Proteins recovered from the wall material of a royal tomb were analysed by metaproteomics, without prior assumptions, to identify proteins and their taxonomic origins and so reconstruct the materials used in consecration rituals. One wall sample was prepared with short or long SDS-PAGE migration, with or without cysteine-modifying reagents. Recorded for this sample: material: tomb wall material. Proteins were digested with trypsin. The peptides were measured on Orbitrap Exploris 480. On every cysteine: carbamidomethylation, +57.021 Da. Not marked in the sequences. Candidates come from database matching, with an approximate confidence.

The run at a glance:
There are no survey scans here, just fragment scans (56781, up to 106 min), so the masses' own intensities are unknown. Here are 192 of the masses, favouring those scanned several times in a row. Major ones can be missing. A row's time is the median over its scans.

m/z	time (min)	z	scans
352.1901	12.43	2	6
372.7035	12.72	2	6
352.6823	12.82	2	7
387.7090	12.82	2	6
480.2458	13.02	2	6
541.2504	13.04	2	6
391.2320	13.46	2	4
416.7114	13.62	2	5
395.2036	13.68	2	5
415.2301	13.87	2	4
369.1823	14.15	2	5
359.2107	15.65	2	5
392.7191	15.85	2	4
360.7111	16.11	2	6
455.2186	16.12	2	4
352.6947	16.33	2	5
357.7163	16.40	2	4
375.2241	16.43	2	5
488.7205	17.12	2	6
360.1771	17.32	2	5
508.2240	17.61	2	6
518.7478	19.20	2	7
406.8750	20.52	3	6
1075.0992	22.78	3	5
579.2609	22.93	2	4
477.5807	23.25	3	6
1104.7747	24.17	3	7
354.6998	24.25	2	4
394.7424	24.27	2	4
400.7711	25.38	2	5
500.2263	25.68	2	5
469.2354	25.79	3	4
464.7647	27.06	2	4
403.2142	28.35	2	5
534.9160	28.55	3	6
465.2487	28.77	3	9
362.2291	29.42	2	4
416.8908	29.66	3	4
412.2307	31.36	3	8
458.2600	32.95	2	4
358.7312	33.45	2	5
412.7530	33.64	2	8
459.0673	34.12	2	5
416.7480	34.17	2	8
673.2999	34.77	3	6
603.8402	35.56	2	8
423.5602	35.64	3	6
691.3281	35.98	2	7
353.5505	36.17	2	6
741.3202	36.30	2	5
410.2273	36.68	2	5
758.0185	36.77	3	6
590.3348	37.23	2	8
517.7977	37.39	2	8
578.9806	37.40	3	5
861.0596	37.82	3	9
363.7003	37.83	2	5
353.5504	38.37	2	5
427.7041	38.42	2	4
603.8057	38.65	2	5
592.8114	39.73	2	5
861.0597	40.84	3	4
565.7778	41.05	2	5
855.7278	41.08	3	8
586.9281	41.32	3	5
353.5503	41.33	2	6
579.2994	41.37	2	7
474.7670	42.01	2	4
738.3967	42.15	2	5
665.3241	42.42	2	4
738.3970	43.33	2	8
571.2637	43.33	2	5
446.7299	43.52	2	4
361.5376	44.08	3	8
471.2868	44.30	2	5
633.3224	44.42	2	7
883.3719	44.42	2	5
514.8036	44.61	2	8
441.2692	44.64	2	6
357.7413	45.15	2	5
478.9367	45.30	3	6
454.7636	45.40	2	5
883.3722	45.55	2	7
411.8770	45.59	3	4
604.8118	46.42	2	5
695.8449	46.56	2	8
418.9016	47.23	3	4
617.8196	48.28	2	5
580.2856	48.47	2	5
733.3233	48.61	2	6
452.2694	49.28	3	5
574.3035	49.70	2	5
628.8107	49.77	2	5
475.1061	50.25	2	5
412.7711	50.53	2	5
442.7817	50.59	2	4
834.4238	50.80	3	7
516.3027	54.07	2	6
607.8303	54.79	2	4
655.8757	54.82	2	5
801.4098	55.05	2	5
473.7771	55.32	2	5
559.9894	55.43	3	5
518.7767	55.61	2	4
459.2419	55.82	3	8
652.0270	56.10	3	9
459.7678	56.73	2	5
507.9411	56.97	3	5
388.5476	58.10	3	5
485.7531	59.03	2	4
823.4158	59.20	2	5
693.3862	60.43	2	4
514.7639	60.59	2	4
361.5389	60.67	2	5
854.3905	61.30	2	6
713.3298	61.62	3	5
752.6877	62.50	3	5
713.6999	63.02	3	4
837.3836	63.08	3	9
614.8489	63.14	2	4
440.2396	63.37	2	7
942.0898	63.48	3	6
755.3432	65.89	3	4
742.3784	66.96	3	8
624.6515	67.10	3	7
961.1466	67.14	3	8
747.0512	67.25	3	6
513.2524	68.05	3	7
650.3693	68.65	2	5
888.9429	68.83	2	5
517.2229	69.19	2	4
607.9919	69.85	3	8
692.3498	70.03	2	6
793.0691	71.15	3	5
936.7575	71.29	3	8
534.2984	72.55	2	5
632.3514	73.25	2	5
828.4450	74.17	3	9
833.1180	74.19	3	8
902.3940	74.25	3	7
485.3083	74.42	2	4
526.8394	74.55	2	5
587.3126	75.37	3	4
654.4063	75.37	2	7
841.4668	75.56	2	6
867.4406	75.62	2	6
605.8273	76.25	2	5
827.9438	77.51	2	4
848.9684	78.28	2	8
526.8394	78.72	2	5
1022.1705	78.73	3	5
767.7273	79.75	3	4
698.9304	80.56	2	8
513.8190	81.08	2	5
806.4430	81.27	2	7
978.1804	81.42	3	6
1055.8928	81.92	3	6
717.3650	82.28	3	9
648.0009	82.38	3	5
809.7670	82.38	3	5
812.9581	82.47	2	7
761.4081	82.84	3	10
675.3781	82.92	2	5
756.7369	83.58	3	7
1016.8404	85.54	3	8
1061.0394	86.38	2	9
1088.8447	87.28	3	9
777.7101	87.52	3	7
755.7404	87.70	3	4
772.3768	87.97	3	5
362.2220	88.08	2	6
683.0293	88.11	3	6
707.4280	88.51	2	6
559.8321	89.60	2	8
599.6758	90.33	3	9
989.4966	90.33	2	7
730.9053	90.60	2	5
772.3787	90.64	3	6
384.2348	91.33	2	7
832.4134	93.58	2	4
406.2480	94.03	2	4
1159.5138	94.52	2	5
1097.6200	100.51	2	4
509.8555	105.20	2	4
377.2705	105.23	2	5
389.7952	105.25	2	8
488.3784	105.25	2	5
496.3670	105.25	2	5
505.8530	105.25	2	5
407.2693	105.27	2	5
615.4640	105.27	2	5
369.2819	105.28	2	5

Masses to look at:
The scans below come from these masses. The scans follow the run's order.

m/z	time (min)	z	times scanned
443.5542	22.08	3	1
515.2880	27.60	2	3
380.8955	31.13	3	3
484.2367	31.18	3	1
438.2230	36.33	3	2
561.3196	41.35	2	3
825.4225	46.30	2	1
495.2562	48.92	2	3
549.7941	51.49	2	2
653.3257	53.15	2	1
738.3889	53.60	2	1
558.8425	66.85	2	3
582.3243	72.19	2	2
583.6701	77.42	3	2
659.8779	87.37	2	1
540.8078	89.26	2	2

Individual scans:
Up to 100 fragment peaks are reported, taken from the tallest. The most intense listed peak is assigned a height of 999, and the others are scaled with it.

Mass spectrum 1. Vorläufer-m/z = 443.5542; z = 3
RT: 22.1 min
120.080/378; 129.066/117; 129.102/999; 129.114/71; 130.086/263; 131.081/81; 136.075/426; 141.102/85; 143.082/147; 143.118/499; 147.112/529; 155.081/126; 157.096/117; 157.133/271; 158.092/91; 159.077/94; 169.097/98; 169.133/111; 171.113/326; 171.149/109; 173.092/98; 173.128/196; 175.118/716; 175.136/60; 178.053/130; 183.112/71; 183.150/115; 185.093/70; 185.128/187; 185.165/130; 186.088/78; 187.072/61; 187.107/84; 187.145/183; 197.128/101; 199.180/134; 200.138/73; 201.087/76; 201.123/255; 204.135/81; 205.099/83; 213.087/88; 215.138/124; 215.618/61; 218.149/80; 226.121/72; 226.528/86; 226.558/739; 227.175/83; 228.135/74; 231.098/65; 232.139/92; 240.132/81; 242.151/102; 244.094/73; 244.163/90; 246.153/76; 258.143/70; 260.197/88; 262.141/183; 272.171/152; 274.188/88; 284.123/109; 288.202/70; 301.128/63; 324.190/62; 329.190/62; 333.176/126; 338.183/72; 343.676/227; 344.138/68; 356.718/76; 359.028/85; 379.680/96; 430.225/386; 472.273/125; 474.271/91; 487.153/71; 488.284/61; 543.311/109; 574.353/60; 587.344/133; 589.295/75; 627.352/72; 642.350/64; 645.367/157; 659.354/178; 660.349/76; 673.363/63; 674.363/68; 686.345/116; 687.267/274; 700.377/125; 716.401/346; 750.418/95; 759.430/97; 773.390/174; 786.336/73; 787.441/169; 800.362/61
Suggested sequence: SLHSM(+15.99)DVLPADK, 99%
Peak annotations: 129.10 is y1-H2O | 130.09 is y1-NH3 | 147.11 is y1 | 173.13 is a2 | 183.11 is b2-H2O | 201.12 is b2 | 215.62 is y4^2+ | 262.14 is y2 | 333.18 is y3 | 338.18 is b3 | 344.14 is b6^2+ | 430.23 is y4 | 543.31 is y5 | 687.27 is b6 | 786.34 is b7

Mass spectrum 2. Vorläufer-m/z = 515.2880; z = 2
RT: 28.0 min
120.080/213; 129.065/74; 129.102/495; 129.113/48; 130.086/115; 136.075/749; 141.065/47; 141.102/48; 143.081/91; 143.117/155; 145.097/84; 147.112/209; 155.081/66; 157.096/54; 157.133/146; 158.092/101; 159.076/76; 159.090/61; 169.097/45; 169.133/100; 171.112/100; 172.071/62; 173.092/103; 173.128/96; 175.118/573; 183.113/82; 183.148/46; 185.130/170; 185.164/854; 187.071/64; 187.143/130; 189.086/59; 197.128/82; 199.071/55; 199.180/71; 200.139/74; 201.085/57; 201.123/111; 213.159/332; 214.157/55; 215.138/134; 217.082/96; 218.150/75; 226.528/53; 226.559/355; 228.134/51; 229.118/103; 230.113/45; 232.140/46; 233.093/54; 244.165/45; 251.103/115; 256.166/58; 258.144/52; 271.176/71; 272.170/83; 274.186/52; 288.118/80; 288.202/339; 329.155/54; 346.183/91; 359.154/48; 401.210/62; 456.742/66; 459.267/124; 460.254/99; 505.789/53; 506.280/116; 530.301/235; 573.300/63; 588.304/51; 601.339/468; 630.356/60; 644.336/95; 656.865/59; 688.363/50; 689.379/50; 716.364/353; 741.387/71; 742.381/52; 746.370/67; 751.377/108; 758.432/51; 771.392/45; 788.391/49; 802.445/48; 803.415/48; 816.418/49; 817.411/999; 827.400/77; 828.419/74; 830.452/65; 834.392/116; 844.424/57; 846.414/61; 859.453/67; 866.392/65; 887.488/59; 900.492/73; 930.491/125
Suggested sequence: VLTDAAINGR, 99%
Peak annotations: 129.11 is immonium R | 158.09 is y1-NH3 | 175.12 is y1 | 185.16 is a2 | 213.16 is b2 | 232.14 is y2 | 256.17 is AAI internal | 288.12 is TDA internal | 329.16 is y3-NH3 | 346.18 is y3 | 359.15 is TDAA internal | 456.74 is y9-H2O^2+ | 459.27 is y4 | 506.28 is prec-H2O^2+ | 530.30 is y5 | 601.34 is y6 | 716.36 is y7 | 817.41 is y8 | 930.49 is y9

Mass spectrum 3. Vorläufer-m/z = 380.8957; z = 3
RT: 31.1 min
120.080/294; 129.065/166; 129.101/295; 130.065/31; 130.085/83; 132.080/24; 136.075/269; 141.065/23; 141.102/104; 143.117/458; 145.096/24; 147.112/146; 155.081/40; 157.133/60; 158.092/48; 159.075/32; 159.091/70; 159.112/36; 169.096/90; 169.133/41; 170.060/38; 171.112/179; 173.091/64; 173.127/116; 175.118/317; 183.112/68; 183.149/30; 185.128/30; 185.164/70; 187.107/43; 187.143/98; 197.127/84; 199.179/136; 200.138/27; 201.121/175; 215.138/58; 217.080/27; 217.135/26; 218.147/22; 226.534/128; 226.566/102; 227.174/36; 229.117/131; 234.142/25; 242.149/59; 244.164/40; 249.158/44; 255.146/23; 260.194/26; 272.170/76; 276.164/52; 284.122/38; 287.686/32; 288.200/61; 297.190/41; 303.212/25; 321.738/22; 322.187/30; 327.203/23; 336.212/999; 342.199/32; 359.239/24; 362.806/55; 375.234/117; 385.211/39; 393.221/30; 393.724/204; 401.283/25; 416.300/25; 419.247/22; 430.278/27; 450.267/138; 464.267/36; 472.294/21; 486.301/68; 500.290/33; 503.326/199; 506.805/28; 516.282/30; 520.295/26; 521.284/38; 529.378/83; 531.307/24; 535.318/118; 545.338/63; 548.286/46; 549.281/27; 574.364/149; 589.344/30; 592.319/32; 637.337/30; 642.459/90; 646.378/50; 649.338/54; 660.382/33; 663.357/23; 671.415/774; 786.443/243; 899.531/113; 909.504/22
Suggested sequence: AGIIDPAKVTR, 99%
Peak annotations: 129.07 is b2 | 141.10 is PA-CO internal | 143.12 is GI-CO internal | 158.09 is y1-NH3 | 169.10 is PA internal | 171.11 is GI internal | 173.13 is VT-CO internal | 175.12 is y1 | 183.11 is VT-H2O internal | 199.18 is II-CO internal | 200.14 is AK internal | 201.12 is VT internal | 227.17 is II internal | 229.12 is ID internal | 242.15 is b3 | 276.16 is y2 | 284.12 is DPA internal | 287.69 is y5^2+ | 297.19 is PAK internal | 327.20 is y6-H2O^2+ | 336.21 is y6^2+ | 342.20 is IID internal | 375.23 is y3 | 385.21 is y7-NH3^2+ | 393.72 is y7^2+ | 450.27 is y8^2+ | 486.30 is y4-NH3 | 503.33 is y4 | 506.81 is y9^2+ | 535.32 is y10^2+ | 574.36 is y5 | 671.42 is y6 | 786.44 is y7 | 899.53 is y8

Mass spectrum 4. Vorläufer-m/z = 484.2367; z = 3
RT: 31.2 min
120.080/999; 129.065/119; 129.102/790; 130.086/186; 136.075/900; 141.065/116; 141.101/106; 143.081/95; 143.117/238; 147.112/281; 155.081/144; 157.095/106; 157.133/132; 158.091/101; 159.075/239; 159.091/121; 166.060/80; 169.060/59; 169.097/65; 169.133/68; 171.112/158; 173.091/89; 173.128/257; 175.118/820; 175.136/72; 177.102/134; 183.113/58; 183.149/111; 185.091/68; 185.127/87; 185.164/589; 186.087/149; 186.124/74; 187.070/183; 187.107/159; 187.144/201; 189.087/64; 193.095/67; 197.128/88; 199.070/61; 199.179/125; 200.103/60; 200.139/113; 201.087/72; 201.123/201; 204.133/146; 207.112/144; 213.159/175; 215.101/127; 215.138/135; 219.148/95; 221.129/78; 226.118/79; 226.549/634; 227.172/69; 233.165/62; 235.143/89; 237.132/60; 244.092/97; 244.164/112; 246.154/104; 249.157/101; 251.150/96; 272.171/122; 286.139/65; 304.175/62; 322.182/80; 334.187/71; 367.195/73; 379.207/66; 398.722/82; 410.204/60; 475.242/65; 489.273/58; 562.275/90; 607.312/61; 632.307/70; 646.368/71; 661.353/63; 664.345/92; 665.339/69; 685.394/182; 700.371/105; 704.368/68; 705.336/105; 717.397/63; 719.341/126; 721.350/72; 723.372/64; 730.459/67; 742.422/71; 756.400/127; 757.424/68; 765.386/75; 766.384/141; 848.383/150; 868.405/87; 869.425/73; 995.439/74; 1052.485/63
Suggested sequence: LVDAGFESGHAYGK, 99%
Peak annotations: 120.08 is immonium F | 129.10 is y1-H2O | 130.09 is y1-NH3 | 136.08 is immonium Y | 147.11 is y1 | 185.16 is a2 | 186.12 is y2-H2O | 187.11 is y2-NH3 | 204.13 is y2 | 213.16 is b2 | 244.09 is DAG internal | 286.14 is VDA internal | 367.20 is y3 | 632.31 is y6 | 719.34 is y7 | 848.38 is y8

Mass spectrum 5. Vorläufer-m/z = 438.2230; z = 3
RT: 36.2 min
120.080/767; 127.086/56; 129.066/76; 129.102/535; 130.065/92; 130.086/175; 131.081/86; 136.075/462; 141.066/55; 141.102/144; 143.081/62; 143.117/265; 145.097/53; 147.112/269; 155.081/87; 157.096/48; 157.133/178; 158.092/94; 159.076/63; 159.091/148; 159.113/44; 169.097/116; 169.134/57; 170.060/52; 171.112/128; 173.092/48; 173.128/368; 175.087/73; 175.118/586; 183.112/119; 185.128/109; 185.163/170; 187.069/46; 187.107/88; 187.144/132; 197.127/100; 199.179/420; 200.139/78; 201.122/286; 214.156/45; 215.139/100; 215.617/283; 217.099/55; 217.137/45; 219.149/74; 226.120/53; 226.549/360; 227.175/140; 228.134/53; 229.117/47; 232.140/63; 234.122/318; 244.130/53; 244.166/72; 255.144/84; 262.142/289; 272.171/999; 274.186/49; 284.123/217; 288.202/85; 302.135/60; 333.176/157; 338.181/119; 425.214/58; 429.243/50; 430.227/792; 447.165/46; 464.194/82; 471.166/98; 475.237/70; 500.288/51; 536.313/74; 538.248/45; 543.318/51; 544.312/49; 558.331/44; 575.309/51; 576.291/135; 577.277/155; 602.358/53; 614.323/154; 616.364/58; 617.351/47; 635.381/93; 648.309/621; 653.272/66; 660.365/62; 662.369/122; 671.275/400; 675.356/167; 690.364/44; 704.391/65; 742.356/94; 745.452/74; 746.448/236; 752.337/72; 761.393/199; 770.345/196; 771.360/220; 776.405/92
Relative to scan 1, this peptide measures about 15.99 Da lighter. Recurring here: that scan's b2, b3, y1, y2, y3, y4, y4^2+ and y5. Moved by the same mass: scan 1's b6 to 671.28, b7 to 770.35.
Suggested sequence: SLHSMDVLPADK, 99%
Peak annotations: 129.10 is y1-H2O | 130.09 is y1-NH3 | 147.11 is y1 | 173.13 is a2 | 183.11 is b2-H2O | 201.12 is b2 | 215.62 is y4^2+ | 244.13 is y2-H2O | 262.14 is y2 | 284.12 is PAD internal | 333.18 is y3 | 338.18 is b3 | 425.21 is b4 | 430.23 is y4 | 471.17 is HSMD internal | 538.25 is b5-H2O | 543.32 is y5 | 653.27 is b6-H2O | 671.28 is b6 | 742.36 is a7 | 752.34 is b7-H2O | 770.35 is b7

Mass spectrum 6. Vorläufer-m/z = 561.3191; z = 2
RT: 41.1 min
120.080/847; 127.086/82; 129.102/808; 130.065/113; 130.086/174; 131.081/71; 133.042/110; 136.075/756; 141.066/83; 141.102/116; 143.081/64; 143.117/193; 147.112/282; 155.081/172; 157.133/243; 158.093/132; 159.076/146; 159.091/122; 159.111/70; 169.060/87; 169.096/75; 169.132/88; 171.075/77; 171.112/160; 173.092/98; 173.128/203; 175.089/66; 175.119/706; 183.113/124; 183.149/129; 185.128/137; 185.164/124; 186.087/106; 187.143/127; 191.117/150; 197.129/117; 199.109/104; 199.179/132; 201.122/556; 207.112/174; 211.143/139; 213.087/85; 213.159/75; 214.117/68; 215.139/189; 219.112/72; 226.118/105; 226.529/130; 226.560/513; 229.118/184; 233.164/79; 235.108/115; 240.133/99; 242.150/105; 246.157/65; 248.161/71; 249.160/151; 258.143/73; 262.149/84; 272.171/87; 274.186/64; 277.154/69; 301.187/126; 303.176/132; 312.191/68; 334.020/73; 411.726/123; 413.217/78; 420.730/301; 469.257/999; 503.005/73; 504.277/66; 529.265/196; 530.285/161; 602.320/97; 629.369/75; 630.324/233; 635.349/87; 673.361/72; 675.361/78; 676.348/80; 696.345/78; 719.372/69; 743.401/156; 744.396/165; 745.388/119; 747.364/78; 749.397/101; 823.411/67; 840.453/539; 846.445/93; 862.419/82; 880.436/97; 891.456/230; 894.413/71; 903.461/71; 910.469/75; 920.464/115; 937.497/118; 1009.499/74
Suggested sequence: ALPPLTPEQR, 99%
Peak annotations: 157.13 is a2 | 158.09 is y1-NH3 | 175.12 is y1 | 185.13 is b2 | 303.18 is y2 | 312.19 is PLT internal | 411.73 is y7-H2O^2+ | 420.73 is y7^2+ | 469.26 is y8^2+ | 529.27 is y4 | 630.32 is y5 | 743.40 is y6 | 840.45 is y7 | 937.50 is y8

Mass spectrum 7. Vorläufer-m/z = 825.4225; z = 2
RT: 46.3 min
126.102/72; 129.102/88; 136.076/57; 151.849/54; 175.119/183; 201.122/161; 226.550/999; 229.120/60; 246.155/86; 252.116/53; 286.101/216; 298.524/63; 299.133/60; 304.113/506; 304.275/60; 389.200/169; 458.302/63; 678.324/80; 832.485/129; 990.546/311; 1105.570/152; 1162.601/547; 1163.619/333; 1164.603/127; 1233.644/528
Suggested sequence: TSDIAGDGTTTATVLAR, 99%
Peak annotations: 175.12 is y1 | 201.12 is TV internal | 246.16 is y2 | 286.10 is b3-H2O | 304.11 is b3 | 458.30 is y4 | 832.49 is y8 | 990.55 is y10 | 1105.57 is y11 | 1162.60 is y12 | 1233.64 is y13

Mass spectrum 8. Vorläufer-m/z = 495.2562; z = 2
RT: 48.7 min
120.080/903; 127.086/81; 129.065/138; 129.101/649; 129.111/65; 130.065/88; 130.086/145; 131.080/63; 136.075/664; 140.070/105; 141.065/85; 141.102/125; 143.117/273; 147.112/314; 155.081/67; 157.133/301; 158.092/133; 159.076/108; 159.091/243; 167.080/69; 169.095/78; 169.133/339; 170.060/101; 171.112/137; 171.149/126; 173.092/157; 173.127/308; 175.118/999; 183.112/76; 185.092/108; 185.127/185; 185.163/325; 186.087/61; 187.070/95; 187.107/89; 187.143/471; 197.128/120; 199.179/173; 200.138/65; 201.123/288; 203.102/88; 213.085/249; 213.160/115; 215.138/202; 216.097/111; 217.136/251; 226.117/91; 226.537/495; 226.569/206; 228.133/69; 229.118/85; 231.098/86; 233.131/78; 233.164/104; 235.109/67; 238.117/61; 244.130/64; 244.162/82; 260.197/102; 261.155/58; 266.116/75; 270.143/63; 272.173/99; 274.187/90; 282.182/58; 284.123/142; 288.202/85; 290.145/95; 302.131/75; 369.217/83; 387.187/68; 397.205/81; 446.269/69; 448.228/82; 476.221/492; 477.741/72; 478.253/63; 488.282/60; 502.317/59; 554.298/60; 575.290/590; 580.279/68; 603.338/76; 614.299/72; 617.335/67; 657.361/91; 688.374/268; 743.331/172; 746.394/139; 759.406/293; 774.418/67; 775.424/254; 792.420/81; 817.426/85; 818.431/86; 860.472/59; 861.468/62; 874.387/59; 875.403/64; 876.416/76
Suggested sequence: ETALVWDR, 99%
Peak annotations: 129.11 is immonium R | 158.09 is y1-NH3 | 159.09 is immonium W | 175.12 is y1 | 203.10 is a2 | 213.09 is b2-H2O | 231.10 is b2 | 284.12 is b3-H2O | 290.15 is y2 | 302.13 is b3 | 397.21 is b4-H2O | 476.22 is y3 | 575.29 is y4 | 688.37 is y5 | 759.41 is y6 | 860.47 is y7 | 861.47 is y7 isotope

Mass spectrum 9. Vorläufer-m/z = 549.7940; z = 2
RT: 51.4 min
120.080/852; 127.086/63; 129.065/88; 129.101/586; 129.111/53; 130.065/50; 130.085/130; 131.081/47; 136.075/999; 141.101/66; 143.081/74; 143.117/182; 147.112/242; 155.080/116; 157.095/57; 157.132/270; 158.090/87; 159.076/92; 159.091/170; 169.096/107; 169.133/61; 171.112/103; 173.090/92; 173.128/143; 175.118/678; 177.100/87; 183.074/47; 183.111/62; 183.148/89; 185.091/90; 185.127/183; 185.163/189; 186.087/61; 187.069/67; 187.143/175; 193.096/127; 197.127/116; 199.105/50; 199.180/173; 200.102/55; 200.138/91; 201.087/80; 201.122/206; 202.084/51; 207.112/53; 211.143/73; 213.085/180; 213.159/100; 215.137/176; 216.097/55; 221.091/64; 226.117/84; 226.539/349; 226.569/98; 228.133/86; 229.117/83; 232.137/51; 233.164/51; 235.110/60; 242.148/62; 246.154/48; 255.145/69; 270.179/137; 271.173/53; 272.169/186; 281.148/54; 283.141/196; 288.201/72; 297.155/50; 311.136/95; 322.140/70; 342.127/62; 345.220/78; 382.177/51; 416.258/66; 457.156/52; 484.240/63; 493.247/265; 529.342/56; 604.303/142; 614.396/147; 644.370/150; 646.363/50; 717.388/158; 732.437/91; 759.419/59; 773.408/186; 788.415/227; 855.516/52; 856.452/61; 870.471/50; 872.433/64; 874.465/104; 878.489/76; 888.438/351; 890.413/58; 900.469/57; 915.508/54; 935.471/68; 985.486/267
Suggested sequence: IPDEDLAGLR, 99%
Peak annotations: 129.11 is immonium R | 158.09 is y1-NH3 | 175.12 is y1 | 183.15 is a2 | 211.14 is b2 | 271.17 is y2-NH3 | 288.20 is y2 | 345.22 is y3 | 416.26 is y4 | 484.24 is y9-H2O^2+ | 493.25 is y9^2+ | 529.34 is y5 | 644.37 is y6 | 773.41 is y7 | 888.44 is y8 | 985.49 is y9

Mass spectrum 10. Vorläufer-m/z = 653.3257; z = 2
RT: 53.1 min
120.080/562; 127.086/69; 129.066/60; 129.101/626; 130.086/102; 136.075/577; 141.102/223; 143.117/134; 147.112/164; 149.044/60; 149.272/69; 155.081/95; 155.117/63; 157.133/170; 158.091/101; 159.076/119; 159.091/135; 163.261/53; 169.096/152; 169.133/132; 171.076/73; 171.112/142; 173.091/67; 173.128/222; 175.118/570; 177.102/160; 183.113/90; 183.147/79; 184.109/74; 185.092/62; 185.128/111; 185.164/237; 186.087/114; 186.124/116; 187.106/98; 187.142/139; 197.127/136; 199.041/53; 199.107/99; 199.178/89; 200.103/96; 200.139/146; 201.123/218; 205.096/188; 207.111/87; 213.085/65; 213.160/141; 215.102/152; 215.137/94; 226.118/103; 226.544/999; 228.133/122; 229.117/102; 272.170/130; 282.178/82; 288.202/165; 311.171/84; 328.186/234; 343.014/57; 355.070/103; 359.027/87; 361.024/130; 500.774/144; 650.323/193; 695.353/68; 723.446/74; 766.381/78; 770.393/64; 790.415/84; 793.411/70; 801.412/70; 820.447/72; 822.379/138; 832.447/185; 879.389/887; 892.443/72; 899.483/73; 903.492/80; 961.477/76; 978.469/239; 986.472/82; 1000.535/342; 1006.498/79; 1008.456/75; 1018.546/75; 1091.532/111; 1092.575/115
Suggested sequence: VDLVGGDQAFER, 99%
Peak annotations: 120.08 is immonium F | 158.09 is y1-NH3 | 175.12 is y1 | 187.11 is a2 | 215.10 is b2 | 328.19 is b3 | 650.32 is y5 | 766.38 is b8-H2O | 822.38 is y7 | 879.39 is y8 | 978.47 is y9 | 1091.53 is y10

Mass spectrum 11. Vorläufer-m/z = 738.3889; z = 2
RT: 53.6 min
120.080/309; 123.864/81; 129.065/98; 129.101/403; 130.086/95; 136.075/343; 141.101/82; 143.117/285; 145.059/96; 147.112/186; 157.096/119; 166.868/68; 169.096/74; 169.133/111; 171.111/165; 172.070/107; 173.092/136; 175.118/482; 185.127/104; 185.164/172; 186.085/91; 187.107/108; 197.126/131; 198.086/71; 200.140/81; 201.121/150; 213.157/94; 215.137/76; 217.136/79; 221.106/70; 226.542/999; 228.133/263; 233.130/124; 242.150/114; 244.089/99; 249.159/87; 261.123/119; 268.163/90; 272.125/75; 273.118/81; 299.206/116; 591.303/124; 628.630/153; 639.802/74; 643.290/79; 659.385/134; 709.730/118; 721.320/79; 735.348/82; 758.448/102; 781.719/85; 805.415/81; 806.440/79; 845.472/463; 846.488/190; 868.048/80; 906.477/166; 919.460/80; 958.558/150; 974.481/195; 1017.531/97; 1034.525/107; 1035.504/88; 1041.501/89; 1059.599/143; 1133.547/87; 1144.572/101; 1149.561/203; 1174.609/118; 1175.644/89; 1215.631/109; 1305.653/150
Suggested sequence: NGEDTISVTGNVLR as its M+1 isotope, 90%
Peak annotations: 172.07 is b2 | 175.12 is y1 | 273.12 is a3 | 659.39 is y6 | 758.45 is y7 | 845.47 is y8 | 958.56 is y9 | 1059.60 is y10 | 1174.61 is y11

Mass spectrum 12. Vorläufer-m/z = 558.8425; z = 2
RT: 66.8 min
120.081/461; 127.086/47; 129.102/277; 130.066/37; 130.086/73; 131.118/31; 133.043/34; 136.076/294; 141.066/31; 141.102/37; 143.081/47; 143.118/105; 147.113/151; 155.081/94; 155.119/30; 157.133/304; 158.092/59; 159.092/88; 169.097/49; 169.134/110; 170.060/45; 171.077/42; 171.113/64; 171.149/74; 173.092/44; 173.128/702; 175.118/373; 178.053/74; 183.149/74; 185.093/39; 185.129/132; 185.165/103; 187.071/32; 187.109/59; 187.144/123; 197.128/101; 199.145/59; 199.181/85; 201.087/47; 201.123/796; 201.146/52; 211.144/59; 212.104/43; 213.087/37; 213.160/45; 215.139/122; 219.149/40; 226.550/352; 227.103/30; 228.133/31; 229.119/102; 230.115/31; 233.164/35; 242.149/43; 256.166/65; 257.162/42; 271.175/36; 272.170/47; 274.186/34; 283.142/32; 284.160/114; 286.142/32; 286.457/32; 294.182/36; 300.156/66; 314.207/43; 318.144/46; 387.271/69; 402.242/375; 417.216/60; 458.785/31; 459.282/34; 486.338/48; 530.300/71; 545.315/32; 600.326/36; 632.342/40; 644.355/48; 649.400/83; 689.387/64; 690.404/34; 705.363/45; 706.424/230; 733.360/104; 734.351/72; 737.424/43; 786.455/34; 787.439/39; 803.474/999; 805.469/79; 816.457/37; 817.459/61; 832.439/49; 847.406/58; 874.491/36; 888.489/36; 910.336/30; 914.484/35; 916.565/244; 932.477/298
Suggested sequence: TVLPGYVLVR, 99%
Peak annotations: 127.09 is PG-CO internal | 136.08 is immonium Y | 155.08 is PG internal | 158.09 is y1-NH3 | 173.13 is a2 | 175.12 is y1 | 183.15 is LP-CO internal | 185.17 is VL-CO internal | 201.12 is b2 | 211.14 is LP internal | 213.16 is VL internal | 257.16 is y2-NH3 | 274.19 is y2 | 314.21 is b3 | 318.14 is PGY internal | 387.27 is y3 | 402.24 is y7^2+ | 458.79 is y8^2+ | 486.34 is y4 | 530.30 is PGYVL internal | 649.40 is y5 | 706.42 is y6 | 786.46 is y7-NH3 | 803.47 is y7 | 916.57 is y8

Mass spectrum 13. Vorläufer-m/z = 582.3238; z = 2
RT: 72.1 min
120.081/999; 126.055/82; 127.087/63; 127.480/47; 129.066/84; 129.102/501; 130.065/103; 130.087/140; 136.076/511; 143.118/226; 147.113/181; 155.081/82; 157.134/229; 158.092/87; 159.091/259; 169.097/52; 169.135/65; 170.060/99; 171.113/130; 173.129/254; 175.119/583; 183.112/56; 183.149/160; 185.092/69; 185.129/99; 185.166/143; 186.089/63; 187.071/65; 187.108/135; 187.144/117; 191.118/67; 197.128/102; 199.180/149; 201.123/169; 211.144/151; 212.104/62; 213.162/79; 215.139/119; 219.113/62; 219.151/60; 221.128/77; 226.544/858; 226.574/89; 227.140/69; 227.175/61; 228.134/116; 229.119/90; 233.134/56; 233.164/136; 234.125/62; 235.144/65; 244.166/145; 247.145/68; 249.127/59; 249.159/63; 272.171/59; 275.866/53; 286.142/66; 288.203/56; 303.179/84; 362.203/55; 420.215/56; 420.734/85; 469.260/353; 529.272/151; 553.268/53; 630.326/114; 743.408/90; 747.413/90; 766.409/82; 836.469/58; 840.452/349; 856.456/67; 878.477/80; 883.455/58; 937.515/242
Against scan 6, the neutral mass is about 42.01 Da heavier. Shared peaks include scan 6's y1, y2, y4, y5, y6, y7^2+, y8 and y8^2+. Moved by the same mass: scan 6's b2 to 227.14.
Suggested sequence: (+42.01)-ALPPLTPEQR, 99%
Peak annotations: 158.09 is y1-NH3 | 175.12 is y1 | 227.14 is b2 | 303.18 is y2 | 420.73 is y7^2+ | 469.26 is y8^2+ | 529.27 is y4 | 630.33 is y5 | 743.41 is y6 | 937.52 is y8

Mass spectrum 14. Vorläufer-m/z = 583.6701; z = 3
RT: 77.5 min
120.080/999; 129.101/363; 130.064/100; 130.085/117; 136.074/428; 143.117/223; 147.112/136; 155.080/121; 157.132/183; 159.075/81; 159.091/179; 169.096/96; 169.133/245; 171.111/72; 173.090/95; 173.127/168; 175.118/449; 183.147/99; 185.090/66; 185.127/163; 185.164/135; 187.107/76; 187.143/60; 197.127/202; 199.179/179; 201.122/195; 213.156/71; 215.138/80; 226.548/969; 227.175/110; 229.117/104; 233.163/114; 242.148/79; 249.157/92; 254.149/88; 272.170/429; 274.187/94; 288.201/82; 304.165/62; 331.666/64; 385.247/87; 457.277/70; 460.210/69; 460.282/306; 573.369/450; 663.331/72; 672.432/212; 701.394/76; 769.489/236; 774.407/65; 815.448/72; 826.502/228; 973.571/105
Suggested sequence: IYKEEIFGPVLSVVR, 99%
Peak annotations: 120.08 is immonium F | 136.07 is immonium Y | 175.12 is y1 | 249.16 is a2 | 254.15 is GPV internal | 274.19 is y2 | 385.25 is y7^2+ | 460.28 is y4 | 573.37 is y5 | 663.33 is b5 | 672.43 is y6 | 769.49 is y7 | 826.50 is y8 | 973.57 is y9

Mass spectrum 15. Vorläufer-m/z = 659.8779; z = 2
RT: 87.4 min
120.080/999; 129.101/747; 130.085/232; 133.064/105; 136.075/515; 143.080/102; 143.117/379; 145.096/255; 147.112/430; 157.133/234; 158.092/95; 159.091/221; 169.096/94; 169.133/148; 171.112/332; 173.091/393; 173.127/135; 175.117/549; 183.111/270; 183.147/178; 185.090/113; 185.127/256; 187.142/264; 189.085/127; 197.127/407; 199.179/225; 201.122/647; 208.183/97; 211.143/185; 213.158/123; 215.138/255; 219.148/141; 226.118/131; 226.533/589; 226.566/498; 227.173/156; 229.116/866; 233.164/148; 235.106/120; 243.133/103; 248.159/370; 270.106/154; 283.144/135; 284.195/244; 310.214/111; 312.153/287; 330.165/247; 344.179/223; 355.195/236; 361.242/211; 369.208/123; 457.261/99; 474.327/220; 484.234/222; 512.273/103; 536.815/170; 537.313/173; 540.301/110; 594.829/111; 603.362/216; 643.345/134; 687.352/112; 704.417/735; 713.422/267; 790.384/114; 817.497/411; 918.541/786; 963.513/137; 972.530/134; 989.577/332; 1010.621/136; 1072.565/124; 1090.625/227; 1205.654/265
Suggested sequence: LDTATLTELLTK, 99%
Peak annotations: 129.10 is y1-H2O | 130.09 is y1-NH3 | 147.11 is y1 | 201.12 is a2 | 229.12 is b2 | 248.16 is y2 | 312.15 is b3-H2O | 330.17 is b3 | 344.18 is LTE internal | 361.24 is y3 | 457.26 is LTEL internal | 474.33 is y4 | 484.23 is b5-H2O | 536.82 is y10-H2O^2+ | 537.31 is y10-NH3^2+ | 594.83 is y11-NH3^2+ | 603.36 is y5 | 704.42 is y6 | 817.50 is y7 | 918.54 is y8 | 989.58 is y9 | 1090.63 is y10 | 1205.65 is y11

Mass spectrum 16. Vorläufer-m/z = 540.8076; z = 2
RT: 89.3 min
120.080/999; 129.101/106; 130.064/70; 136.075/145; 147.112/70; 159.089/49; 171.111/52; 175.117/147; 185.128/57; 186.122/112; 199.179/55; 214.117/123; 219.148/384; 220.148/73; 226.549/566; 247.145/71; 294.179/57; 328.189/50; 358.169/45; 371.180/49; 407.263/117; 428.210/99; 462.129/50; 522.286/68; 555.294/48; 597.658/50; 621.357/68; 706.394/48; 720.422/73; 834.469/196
Suggested sequence: FVNVVDLFK, 99%
Peak annotations: 120.08 is immonium F | 129.10 is y1-H2O | 147.11 is y1 | 186.12 is VN-CO internal | 214.12 is VN internal | 219.15 is a2 | 247.15 is b2 | 294.18 is y2 | 407.26 is y3 | 428.21 is NVVD internal | 522.29 is y4 | 621.36 is y5 | 720.42 is y6 | 834.47 is y7

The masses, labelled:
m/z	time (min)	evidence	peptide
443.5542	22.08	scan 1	SLHSM(+15.99)DVLPADK
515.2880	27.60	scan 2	VLTDAAINGR
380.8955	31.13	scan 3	AGIIDPAKVTR
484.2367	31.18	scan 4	LVDAGFESGHAYGK
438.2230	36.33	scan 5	SLHSMDVLPADK
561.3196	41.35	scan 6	ALPPLTPEQR
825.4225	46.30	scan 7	TSDIAGDGTTTATVLAR
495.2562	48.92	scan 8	ETALVWDR
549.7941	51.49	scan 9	IPDEDLAGLR
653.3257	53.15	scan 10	VDLVGGDQAFER
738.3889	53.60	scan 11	NGEDTISVTGNVLR as its M+1 isotope
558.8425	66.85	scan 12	TVLPGYVLVR
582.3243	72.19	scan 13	(+42.01)-ALPPLTPEQR
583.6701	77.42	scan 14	IYKEEIFGPVLSVVR
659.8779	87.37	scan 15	LDTATLTELLTK
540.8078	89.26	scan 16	FVNVVDLFK